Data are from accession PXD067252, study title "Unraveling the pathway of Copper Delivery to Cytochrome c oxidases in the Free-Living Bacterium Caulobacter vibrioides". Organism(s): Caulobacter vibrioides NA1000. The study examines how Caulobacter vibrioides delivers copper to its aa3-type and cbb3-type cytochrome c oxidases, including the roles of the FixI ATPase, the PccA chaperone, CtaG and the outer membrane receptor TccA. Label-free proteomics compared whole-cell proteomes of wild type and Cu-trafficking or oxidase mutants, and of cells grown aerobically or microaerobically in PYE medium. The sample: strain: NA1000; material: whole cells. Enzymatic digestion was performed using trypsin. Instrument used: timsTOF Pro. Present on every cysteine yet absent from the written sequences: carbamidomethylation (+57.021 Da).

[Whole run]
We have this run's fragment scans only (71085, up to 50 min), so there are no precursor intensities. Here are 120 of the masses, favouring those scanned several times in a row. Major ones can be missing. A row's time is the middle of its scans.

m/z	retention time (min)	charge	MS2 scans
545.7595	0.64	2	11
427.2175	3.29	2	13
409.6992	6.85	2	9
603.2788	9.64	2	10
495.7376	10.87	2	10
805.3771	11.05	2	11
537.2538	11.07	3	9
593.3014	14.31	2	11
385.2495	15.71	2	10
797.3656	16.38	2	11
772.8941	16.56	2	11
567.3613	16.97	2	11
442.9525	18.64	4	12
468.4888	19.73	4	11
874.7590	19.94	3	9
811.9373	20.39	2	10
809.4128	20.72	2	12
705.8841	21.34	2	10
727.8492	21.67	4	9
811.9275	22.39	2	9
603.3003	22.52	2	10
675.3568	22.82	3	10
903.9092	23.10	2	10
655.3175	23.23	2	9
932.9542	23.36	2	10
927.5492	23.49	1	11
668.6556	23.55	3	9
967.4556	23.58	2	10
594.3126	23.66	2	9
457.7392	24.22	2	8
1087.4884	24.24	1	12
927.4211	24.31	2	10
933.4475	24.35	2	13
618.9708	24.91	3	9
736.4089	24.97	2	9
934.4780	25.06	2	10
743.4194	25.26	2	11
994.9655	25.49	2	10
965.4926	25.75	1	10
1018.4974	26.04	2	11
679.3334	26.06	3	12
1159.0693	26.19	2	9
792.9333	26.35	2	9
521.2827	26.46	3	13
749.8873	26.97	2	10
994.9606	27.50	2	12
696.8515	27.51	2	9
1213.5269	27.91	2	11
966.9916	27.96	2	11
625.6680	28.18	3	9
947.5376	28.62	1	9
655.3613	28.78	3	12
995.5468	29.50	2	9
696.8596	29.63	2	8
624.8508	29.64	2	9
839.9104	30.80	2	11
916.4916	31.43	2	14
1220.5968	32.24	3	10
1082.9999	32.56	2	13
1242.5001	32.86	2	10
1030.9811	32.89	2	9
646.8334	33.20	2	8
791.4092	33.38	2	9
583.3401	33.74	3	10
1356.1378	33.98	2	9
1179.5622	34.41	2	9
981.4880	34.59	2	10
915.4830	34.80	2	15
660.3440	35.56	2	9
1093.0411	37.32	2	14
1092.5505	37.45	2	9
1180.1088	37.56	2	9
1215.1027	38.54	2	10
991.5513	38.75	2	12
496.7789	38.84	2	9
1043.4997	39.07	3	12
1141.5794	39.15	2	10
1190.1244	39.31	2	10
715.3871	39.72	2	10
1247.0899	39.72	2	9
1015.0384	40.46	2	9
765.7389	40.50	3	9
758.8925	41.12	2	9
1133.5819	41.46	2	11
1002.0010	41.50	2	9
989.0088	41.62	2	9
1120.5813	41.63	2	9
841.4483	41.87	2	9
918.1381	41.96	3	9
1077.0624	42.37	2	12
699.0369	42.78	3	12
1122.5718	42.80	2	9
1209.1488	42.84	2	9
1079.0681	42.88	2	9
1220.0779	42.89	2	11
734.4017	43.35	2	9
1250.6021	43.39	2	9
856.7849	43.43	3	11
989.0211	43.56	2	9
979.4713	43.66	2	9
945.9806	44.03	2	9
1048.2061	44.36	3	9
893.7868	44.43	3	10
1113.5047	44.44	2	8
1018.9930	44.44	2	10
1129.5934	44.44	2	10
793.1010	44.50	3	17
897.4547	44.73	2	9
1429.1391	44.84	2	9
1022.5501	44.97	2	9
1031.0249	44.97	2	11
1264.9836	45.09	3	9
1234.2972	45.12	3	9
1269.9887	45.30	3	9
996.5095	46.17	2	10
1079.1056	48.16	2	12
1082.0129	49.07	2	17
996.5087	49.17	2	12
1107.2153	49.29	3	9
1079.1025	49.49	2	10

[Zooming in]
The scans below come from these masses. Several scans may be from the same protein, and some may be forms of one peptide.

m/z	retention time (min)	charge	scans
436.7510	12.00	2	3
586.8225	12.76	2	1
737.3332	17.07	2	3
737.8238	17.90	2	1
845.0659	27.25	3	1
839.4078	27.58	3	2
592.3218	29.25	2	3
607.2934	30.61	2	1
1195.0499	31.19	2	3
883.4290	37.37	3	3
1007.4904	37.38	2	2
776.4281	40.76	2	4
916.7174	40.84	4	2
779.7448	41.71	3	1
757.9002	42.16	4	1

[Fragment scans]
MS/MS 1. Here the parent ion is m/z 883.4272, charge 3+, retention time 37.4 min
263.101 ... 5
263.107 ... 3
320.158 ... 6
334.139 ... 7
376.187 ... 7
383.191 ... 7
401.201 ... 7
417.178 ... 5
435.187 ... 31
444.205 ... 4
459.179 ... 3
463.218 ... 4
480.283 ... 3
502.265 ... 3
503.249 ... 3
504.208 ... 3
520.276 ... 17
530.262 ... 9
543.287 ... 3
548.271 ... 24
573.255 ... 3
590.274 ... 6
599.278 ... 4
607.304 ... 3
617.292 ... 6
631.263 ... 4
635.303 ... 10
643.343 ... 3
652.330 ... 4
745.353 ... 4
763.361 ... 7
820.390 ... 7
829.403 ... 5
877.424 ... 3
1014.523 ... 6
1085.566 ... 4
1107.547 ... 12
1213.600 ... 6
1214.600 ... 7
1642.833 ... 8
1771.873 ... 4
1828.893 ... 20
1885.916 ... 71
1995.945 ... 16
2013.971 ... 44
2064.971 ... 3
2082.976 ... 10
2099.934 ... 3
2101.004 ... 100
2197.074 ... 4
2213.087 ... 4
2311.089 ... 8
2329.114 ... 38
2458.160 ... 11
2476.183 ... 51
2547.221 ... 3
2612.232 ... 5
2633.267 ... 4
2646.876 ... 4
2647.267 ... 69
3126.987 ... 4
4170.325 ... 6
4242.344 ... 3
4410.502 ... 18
Suggested sequence: TAFDLSQGGESELVEAGKGEYYAVK - 0.99
From: Parvulin-like PPIase (CCNA_01971, A0A0H3C975)
Fragment assignments: y4+ (480.28) | y5+ (643.34) | y7+ (829.40) | y9+ (1014.52) | y10+ (1085.57) | y10++ (543.29) | y11+ (1214.60) | y15+ (1642.83) | y16+ (1771.87) | y17+ (1828.89) | y18+ (1885.92) | y19+ (2013.97) | y20+ (2101.00) | y21++ (1107.55) | y22+ (2329.11) | y23+ (2476.18) | y24+ (2547.22) | b3+ (320.16) | b4+ (435.19) | b5+ (548.27) | b6+ (635.30) | b7+ (763.36) | b8+ (820.39) | y21-NH3+ (2197.07) | y22-H2O+ (2311.09) | y23-H2O+ (2458.16) | b4-H2O+ (417.18) | b5-H2O+ (530.26) | b6-H2O+ (617.29) | b7-H2O+ (745.35) | a5+ (520.28) | a6+ (607.30) | prec-H2O+++ (877.42) | FD internal (263.10) | AFD internal (334.14) | FDL internal (376.19) | DLSQ internal (444.21) | FDLS internal (463.22)

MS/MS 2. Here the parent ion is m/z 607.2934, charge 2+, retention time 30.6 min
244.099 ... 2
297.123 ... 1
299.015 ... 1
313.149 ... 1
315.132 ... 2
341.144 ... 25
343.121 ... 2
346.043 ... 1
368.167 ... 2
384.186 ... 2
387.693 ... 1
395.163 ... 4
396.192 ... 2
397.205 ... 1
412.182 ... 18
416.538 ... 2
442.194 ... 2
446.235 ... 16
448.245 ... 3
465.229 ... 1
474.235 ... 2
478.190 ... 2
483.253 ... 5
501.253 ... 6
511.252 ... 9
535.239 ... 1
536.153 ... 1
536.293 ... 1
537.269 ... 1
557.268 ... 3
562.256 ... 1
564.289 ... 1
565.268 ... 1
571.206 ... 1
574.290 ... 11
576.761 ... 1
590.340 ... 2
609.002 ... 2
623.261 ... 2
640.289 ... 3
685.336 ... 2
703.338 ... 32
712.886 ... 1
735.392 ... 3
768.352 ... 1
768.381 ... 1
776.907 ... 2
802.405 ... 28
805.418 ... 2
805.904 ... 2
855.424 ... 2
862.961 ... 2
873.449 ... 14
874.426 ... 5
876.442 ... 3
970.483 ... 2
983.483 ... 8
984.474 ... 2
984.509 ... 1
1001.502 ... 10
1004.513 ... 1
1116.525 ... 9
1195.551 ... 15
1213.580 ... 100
Suggested sequence: PDQAVEQGVDR - 0.99
From: Parvulin-like PPIase (CCNA_01971, A0A0H3C975)
Fragment assignments: y4+ (446.24) | y5+ (574.29) | y6+ (703.34) | y7+ (802.41) | y8+ (873.45) | y9+ (1001.50) | y9++ (501.25) | y10+ (1116.53) | b3+ (341.14) | b4+ (412.18) | b5+ (511.25) | b6+ (640.29) | b7+ (768.35) | y5-NH3+ (557.27) | y8-H2O+ (855.42) | y9-H2O+ (983.48) | y9-NH3+ (984.47) | b6-NH3+ (623.26) | a3+ (313.15) | a4+ (384.19) | a5+ (483.25) | prec+ (1213.58) | DQA internal (315.13)

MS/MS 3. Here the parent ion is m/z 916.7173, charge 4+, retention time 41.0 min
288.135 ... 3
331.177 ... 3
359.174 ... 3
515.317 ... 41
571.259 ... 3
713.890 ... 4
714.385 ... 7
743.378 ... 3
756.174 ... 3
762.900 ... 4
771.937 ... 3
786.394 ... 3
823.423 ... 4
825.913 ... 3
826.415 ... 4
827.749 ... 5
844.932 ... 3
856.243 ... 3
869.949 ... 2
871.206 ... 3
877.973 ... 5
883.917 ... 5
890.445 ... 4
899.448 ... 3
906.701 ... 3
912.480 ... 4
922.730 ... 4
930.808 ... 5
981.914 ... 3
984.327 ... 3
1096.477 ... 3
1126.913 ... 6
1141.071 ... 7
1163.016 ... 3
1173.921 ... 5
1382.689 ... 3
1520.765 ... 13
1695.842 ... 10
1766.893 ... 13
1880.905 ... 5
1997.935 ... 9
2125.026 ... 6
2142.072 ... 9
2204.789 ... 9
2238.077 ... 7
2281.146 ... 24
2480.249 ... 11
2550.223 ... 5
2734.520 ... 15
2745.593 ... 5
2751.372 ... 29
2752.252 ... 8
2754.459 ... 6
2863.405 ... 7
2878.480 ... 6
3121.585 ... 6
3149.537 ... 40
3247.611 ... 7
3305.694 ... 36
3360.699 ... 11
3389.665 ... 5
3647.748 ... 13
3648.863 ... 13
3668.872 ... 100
Suggested sequence: MGVAPSDKLVADTVHEQMSQLPPTTRPFDPITGK - 0.90
From: Parvulin-like PPIase (CCNA_01971, A0A0H3C975)
Fragment assignments: y5+ (515.32) | y13++ (713.89) | y16++ (877.97) | y22+ (2480.25) | y26+ (2878.48) | y28+ (3121.59) | y30+ (3305.69) | y31++++ (844.93) | y33++ (1766.89) | b3+ (288.14) | b4+ (359.17) | b8+ (786.39) | b9+ (899.45) | b16++ (825.91) | b20+ (2125.03) | b21+ (2238.08) | b26+++ (930.81) | b29+ (3149.54) | a4+ (331.18) | b16++ iso1 (826.42)

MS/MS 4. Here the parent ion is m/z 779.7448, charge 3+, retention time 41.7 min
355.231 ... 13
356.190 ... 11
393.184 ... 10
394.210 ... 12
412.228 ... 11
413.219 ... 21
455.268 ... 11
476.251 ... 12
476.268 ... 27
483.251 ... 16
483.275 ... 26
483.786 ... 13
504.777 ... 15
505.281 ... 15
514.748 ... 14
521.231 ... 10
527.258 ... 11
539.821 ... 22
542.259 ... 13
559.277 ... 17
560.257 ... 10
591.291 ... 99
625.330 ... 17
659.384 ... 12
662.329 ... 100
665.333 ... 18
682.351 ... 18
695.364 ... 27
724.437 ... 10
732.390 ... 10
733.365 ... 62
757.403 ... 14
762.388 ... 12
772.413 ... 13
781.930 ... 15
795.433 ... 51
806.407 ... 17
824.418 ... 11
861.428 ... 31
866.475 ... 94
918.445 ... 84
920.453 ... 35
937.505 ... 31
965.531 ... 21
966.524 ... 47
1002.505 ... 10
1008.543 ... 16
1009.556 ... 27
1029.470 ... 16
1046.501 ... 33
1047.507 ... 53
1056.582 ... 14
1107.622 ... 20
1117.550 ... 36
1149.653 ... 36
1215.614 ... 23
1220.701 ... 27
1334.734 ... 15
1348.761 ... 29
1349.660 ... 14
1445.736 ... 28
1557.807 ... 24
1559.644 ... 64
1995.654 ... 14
Suggested sequence: AAPTANVAQIAVLAQGQAAN(+0.98)GLMR - 0.98
From: Parvulin-like PPIase (CCNA_01971, A0A0H3C975)
Fragment assignments: y4+ (476.27) | y5+ (591.29) | y6+ (662.33) | y7+ (733.37) | y8+ (861.43) | y9+ (918.45) | y10+ (1046.50) | y11+ (1117.55) | y11++ (559.28) | y15++ (757.40) | y22+++ (732.39) | b7+ (625.33) | b9+ (824.42) | b10+ (937.51) | b11+ (1008.54) | b12+ (1107.62) | b13+ (1220.70) | y10-NH3+ (1029.47) | b5-H2O+ (394.21) | b9-H2O+ (806.41) | AVLA internal (355.23) | ANVA internal (356.19)

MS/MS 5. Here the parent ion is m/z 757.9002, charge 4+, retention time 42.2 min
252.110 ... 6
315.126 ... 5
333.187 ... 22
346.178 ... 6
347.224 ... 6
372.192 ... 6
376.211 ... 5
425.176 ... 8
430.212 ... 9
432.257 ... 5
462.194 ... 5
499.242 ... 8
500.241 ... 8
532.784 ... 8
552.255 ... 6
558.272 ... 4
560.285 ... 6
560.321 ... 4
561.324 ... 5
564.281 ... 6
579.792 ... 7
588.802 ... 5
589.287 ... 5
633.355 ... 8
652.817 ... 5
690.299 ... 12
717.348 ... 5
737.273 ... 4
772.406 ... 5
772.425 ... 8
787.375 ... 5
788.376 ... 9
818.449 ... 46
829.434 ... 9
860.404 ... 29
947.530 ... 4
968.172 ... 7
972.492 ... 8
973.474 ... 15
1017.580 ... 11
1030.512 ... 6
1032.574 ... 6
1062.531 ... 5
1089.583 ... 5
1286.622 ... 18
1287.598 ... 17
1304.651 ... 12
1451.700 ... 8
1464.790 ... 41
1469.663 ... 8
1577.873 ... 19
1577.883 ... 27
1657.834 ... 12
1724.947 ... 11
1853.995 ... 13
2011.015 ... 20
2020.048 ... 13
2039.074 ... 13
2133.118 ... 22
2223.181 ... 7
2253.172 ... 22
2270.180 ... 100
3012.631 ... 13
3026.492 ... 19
Suggested sequence: QNAQQHVALGQEFLGAAFTAKPGAVFTAR - 0.90
From: Parvulin-like PPIase (CCNA_01971, A0A0H3C975)
Fragment assignments: y8+ (818.45) | y10+ (1017.58) | y12++ (633.36) | y15+ (1464.79) | y16+ (1577.88) | y17+ (1724.95) | y18+ (1854.00) | y20+ (2039.07) | y22+ (2223.18) | b12+ (1304.65) | b12++ (652.82) | b13+ (1451.70) | b4-NH3+ (425.18) | b5-H2O+ (552.26) | b6-NH3+ (690.30) | b7-H2O+ (788.38) | b8-NH3+ (860.40) | b8-H2O++ (430.21) | b9-H2O+ (972.49) | b9-NH3+ (973.47) | b10-NH3+ (1030.51) | b11-NH3++ (579.79) | b12-H2O+ (1286.62) | b12-NH3+ (1287.60) | b13-H2O++ (717.35) | GQEF internal (462.19)

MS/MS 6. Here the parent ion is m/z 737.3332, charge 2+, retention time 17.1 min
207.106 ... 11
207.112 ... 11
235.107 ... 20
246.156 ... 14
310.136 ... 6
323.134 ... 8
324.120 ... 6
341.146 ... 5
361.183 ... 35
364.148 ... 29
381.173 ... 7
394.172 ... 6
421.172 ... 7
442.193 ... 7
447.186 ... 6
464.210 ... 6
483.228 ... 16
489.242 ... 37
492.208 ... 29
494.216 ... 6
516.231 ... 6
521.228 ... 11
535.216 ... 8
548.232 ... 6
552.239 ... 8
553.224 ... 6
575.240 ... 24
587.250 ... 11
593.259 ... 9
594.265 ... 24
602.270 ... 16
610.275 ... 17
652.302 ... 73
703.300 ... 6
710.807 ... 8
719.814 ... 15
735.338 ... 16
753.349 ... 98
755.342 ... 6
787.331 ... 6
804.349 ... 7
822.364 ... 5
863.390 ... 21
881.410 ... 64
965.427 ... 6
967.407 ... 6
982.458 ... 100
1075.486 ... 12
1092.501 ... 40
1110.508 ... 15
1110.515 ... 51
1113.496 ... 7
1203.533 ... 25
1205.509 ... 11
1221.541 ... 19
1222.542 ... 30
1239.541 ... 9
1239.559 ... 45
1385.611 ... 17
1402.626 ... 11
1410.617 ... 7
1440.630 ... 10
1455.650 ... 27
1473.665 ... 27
Suggested sequence: AYEQTQTYQDAR - 0.99
From: Parvulin-like PPIase (CCNA_01971, A0A0H3C975)
Fragment assignments: y2+ (246.16) | y3+ (361.18) | y4+ (489.24) | y5+ (652.30) | y6+ (753.35) | y7+ (881.41) | y8+ (982.46) | y9+ (1110.52) | y10+ (1239.56) | y11+ (1402.63) | b2+ (235.11) | b3+ (364.15) | b4+ (492.21) | b5+ (593.26) | b7+ (822.36) | b9+ (1113.50) | y6-H2O+ (735.34) | y7-H2O+ (863.39) | y8-NH3+ (965.43) | y9-H2O+ (1092.50) | y10-H2O+ (1221.54) | y10-NH3+ (1222.54) | y11-NH3+ (1385.61) | b5-H2O+ (575.24) | b6-H2O+ (703.30) | b7-H2O+ (804.35) | b8-H2O+ (967.41) | a2+ (207.11) | a4+ (464.21) | prec+ (1473.67) | YEQ internal (421.17)

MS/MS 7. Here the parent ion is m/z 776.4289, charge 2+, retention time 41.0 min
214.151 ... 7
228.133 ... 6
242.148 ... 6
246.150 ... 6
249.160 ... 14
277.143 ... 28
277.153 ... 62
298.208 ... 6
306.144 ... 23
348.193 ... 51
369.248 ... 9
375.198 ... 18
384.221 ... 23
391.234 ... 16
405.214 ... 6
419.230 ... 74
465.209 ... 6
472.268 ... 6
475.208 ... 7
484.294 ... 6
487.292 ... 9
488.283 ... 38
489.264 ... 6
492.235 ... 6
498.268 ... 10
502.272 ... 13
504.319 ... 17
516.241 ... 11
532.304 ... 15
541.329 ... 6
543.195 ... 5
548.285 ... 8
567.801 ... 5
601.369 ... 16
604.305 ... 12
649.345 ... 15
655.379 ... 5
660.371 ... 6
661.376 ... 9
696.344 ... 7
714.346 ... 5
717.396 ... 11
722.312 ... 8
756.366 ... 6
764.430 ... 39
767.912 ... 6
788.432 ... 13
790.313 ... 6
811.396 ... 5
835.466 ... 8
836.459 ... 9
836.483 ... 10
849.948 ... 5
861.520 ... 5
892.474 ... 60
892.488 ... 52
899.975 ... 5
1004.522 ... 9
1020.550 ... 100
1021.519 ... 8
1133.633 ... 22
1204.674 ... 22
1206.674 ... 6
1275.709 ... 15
Suggested sequence: IYAALQGAYLLEAR - 0.99
From: Parvulin-like PPIase (CCNA_01971, A0A0H3C975)
Fragment assignments: y3+ (375.20) | y4+ (488.28) | y5+ (601.37) | y6+ (764.43) | y7+ (835.47) | y8+ (892.49) | y9+ (1020.55) | y10+ (1133.63) | y11+ (1204.67) | y12+ (1275.71) | b2+ (277.15) | b3+ (348.19) | b4+ (419.23) | b6+ (660.37) | b7+ (717.40) | b8+ (788.43) | y9-NH3++ (502.27) | a2+ (249.16) | a4+ (391.23) | prec-NH3++ (767.91) | LQ internal (242.15) | YAA internal (306.14) | GAYL internal (405.21)

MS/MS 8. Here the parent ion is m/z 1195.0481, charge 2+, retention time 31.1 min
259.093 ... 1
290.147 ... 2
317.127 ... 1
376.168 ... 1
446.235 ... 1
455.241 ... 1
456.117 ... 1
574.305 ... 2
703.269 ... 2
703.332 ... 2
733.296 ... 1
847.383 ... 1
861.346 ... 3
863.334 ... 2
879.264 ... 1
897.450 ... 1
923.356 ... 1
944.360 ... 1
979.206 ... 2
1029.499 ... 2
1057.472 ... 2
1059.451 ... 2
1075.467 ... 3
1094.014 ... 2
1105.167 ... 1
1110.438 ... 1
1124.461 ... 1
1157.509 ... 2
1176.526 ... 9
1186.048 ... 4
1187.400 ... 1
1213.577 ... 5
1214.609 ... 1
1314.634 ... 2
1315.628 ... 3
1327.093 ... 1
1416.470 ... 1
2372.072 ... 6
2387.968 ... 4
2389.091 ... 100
Compared with scan 2, the neutral mass is about 1175.51 Da heavier. The peaks in common include that scan's y4+, y5+ and y6+.
Suggested sequence: AMEQQN(+0.98)GTTLTPDQAVEQGVDR - 0.75; or AMEQQ(+0.98)NGTTLTPDQAVEQGVDR - 0.05; or AMEQ(+0.98)QNGTTLTPDQAVEQGVDR - 0.05
Too few site-determining ions to place the modification firmly.
From: Parvulin-like PPIase (CCNA_01971, A0A0H3C975)
Fragment assignments under the best match: y2+ (290.15) | y4+ (446.24) | y5+ (574.31) | y6+ (703.33) | y11+ (1213.58) | y12+ (1314.63) | y19++ (1029.50) | y20++ (1094.01) | b6+ (703.27) | b8+ (861.35) | b10+ (1075.47) | b11+ (1176.53) | b9-H2O+ (944.36) | b10-H2O+ (1057.47) | prec-H2O++ (1186.05) | prec+ (2389.09) | y12+ iso1 (1315.63)

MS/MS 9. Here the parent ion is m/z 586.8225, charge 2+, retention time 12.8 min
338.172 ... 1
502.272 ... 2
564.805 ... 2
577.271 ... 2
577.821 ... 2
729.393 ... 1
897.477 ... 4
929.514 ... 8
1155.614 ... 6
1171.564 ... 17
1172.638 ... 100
Suggested sequence: KDSLARPETR - 0.90
From: Parvulin-like PPIase (CCNA_01971, A0A0H3C975)
Fragment assignments: y4+ (502.27) | y6+ (729.39) | y8+ (929.51) | b8+ (897.48) | prec-H2O++ (577.82) | prec+ (1172.64)

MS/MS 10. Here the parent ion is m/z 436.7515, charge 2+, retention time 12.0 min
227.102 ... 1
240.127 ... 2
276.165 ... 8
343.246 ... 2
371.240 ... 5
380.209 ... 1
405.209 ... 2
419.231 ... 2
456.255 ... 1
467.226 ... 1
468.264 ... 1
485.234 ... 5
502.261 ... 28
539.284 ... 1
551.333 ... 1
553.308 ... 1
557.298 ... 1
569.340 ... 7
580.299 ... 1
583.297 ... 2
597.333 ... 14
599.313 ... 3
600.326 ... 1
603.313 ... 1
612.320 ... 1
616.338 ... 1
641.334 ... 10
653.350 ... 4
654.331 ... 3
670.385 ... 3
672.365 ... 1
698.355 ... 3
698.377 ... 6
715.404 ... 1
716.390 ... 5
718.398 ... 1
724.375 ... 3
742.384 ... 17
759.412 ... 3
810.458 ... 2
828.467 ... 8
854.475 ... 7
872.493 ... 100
Suggested sequence: LTRPETR - 0.99
From: Parvulin-like PPIase (CCNA_01971, A0A0H3C975)
Fragment assignments: y2+ (276.17) | y3+ (405.21) | y4+ (502.26) | y6+ (759.41) | y6++ (380.21) | b3+ (371.24) | b5+ (597.33) | b6+ (698.38) | y4-NH3+ (485.23) | y5-NH3+ (641.33) | y6-NH3+ (742.38) | a3+ (343.25) | a5+ (569.34) | a6+ (670.39) | prec+ (872.49)

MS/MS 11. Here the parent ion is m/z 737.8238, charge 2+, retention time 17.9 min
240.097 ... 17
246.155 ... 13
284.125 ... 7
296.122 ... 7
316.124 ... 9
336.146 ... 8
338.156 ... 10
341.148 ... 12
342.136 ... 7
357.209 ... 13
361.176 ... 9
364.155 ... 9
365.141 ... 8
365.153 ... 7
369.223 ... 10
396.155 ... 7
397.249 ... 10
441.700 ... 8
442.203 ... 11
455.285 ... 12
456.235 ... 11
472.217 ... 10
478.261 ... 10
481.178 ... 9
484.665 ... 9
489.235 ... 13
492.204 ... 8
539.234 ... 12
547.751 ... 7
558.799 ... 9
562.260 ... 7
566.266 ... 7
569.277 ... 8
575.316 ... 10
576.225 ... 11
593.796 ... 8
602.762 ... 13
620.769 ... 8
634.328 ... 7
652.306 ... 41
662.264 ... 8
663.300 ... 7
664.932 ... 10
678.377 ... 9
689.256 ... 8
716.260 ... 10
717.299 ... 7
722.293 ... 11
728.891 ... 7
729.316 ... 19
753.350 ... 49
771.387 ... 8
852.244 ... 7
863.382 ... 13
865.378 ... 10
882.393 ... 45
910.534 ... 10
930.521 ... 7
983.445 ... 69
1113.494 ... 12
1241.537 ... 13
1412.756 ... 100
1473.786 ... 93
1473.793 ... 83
Relative to scan 6, this peptide measures about 0.98 Da heavier. Recurring here: that scan's b3+, b4+, y2+, y3+, y4+, y5+ and y6+. Shifted by that mass: that scan's y7+ to 882.39, y8+ to 983.45.
Suggested sequence: AYEQTQ(+0.98)TYQDAR - 0.99
From: Parvulin-like PPIase (CCNA_01971, A0A0H3C975)
Fragment assignments: y2+ (246.16) | y3+ (361.18) | y4+ (489.24) | y5+ (652.31) | y6+ (753.35) | y7+ (882.39) | y7++ (441.70) | y8+ (983.45) | y10++ (620.77) | b3+ (364.16) | b4+ (492.20) | b6+ (722.29) | y4-NH3+ (472.22) | y7-NH3+ (865.38) | y9-NH3++ (547.75) | b5-NH3+ (576.23) | prec-NH3++ (729.32)

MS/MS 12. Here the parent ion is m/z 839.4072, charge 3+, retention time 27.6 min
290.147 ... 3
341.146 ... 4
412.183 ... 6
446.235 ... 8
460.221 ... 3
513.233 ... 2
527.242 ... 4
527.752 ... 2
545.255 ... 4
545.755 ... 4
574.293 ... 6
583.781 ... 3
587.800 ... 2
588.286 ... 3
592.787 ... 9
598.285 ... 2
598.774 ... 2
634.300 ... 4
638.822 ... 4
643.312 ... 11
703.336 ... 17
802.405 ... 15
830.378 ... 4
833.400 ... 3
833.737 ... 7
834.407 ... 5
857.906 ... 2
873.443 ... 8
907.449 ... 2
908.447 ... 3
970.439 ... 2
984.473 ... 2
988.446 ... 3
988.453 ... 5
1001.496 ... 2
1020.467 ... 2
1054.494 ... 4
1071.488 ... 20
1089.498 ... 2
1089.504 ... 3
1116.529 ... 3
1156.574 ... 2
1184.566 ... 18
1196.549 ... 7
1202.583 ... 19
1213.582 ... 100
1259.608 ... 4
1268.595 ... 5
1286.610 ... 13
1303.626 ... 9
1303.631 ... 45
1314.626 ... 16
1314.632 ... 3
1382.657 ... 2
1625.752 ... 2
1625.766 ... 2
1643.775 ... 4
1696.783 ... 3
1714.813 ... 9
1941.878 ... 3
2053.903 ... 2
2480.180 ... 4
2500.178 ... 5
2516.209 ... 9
Relative to scan 2, the neutral mass is about 1302.63 Da heavier. The peaks in common include that scan's y4+, y5+, y6+, y7+, y8+, y9+ and y10+. Shifted by that mass: that scan's b3+ to 1643.78 (b15+ here), b4+ to 1714.81 (b16+ here).
Suggested sequence: KAMEQQNGTTLTPDQAVEQGVDR - 0.99
From: Parvulin-like PPIase (CCNA_01971, A0A0H3C975)
Fragment assignments: y2+ (290.15) | y4+ (446.24) | y5+ (574.29) | y6+ (703.34) | y7+ (802.41) | y8+ (873.44) | y9+ (1001.50) | y10+ (1116.53) | y11+ (1213.58) | y12+ (1314.63) | b4+ (460.22) | b5+ (588.29) | b7+ (830.38) | b9+ (988.45) | b10+ (1089.50) | b10++ (545.26) | b11+ (1202.58) | b12+ (1303.63) | b15+ (1643.78) | b16+ (1714.81) | b16++ (857.91) | b17++ (907.45) | y9-NH3+ (984.47) | y11-NH3+ (1196.55) | y11-H2O++ (598.29) | y11-NH3++ (598.77) | b9-H2O+ (970.44) | b10-H2O+ (1071.49) | b11-H2O+ (1184.57) | b11-H2O++ (592.79) | b12-NH3+ (1286.61) | b12-H2O++ (643.31) | b13-H2O+ (1382.66) | b15-H2O+ (1625.75) | b16-H2O+ (1696.78) | prec-H2O+++ (833.40) | prec-NH3+++ (833.74) | prec+ (2516.21) | PDQ internal (341.15) | PDQA internal (412.18) | b10++ iso1 (545.76)

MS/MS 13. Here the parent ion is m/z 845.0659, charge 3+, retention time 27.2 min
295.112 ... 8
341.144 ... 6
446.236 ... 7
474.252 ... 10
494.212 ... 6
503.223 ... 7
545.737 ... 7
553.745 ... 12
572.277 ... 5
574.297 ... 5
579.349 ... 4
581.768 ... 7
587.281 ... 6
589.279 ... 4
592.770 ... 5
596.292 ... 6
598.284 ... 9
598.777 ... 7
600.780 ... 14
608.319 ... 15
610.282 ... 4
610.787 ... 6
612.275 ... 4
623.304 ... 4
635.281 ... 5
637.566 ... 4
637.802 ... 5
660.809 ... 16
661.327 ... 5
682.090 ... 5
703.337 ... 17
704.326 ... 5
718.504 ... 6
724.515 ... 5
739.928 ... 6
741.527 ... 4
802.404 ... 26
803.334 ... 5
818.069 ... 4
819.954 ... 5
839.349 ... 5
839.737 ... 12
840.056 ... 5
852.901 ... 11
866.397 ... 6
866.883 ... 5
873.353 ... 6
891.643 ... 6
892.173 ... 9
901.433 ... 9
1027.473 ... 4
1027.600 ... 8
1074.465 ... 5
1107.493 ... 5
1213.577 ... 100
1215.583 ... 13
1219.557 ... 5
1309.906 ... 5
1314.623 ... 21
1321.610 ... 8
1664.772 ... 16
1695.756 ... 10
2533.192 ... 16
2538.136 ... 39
Compared with scan 12, the neutral mass is about 16.98 Da heavier. The peaks in common include scan 12's y4+, y5+, y6+, y7+, y11+ and y12+. Shifted by that mass, divided by the ion's charge: scan 12's b10++ to 553.75, b11+ to 1219.56, b16++ to 866.40.
Suggested sequence: KAM(+15.99)EQQN(+0.98)GTTLTPDQAVEQGVDR - 0.80
From: Parvulin-like PPIase (CCNA_01971, A0A0H3C975), if the peptide is right
Fragment assignments: y4+ (446.24) | y5+ (574.30) | y6+ (703.34) | y7+ (802.40) | y11+ (1213.58) | y12+ (1314.62) | y17++ (901.43) | b9++ (503.22) | b10++ (553.75) | b11+ (1219.56) | b11++ (610.28) | b12++ (660.81) | b16++ (866.40) | y11-H2O++ (598.28) | y11-NH3++ (598.78) | b9-H2O++ (494.21) | prec+ (2533.19) | PDQ internal (341.14) | b11++ iso1 (610.79)

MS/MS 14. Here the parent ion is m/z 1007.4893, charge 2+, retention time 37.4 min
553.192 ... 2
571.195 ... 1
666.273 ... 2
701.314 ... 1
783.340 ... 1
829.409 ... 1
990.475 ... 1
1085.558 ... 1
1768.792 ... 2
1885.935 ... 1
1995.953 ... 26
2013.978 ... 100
Against scan 1, this peptide measures about 634.30 Da lighter. Shared peaks include that scan's y7+, y10+ and y18+.
Suggested sequence: QGGESELVEAGKGEYYAVK - 0.90
From: Parvulin-like PPIase (CCNA_01971, A0A0H3C975)
Fragment assignments: y7+ (829.41) | y10+ (1085.56) | y18+ (1885.94) | b7+ (701.31) | b17+ (1768.79) | b6-NH3+ (571.20) | b8-NH3+ (783.34) | prec+ (2013.98)

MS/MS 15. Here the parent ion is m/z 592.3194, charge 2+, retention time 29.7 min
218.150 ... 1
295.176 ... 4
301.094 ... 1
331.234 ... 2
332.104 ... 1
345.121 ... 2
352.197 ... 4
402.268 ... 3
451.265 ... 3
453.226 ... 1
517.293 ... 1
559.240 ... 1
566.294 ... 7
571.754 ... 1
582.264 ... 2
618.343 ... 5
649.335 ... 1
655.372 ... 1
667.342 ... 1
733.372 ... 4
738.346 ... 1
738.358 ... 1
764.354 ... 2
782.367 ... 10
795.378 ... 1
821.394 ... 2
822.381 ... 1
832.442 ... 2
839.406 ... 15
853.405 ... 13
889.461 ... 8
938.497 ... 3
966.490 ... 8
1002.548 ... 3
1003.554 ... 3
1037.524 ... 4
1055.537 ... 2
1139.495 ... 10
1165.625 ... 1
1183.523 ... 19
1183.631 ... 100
Suggested sequence: unidentified

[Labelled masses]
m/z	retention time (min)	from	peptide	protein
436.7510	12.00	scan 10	LTRPETR	Parvulin-like PPIase (A0A0H3C975)
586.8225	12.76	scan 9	KDSLARPETR	Parvulin-like PPIase (A0A0H3C975)
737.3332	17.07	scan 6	AYEQTQTYQDAR	Parvulin-like PPIase (A0A0H3C975)
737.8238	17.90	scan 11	AYEQTQ(+0.98)TYQDAR	Parvulin-like PPIase (A0A0H3C975)
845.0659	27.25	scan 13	KAM(+15.99)EQQN(+0.98)GTTLTPDQAVEQGVDR (uncertain)	Parvulin-like PPIase (A0A0H3C975), if the peptide is right
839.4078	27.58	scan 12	KAMEQQNGTTLTPDQAVEQGVDR	Parvulin-like PPIase (A0A0H3C975)
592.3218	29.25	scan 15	unassigned	-
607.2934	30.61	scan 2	PDQAVEQGVDR	Parvulin-like PPIase (A0A0H3C975)
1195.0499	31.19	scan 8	AMEQQN(+0.98)GTTLTPDQAVEQGVDR (site uncertain)	Parvulin-like PPIase (A0A0H3C975)
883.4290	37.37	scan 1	TAFDLSQGGESELVEAGKGEYYAVK	Parvulin-like PPIase (A0A0H3C975)
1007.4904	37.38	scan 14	QGGESELVEAGKGEYYAVK	Parvulin-like PPIase (A0A0H3C975)
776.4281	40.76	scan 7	IYAALQGAYLLEAR	Parvulin-like PPIase (A0A0H3C975)
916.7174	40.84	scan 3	MGVAPSDKLVADTVHEQMSQLPPTTRPFDPITGK	Parvulin-like PPIase (A0A0H3C975)
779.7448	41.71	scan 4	AAPTANVAQIAVLAQGQAAN(+0.98)GLMR	Parvulin-like PPIase (A0A0H3C975)
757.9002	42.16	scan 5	QNAQQHVALGQEFLGAAFTAKPGAVFTAR	Parvulin-like PPIase (A0A0H3C975)

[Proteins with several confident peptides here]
- Scans 1, 2, 3, 4, 5, 6, 7, 8, 9, 10, 11, 12 and 14: 12 peptides of Parvulin-like PPIase (CCNA_01971, A0A0H3C975). These scans cover residues 64-86, 105-138, 184-197, 231-237, 268-277, 388-399, 444-468, 538-566 and 584-607 of its 654 residues. Scan 13 may belong here too.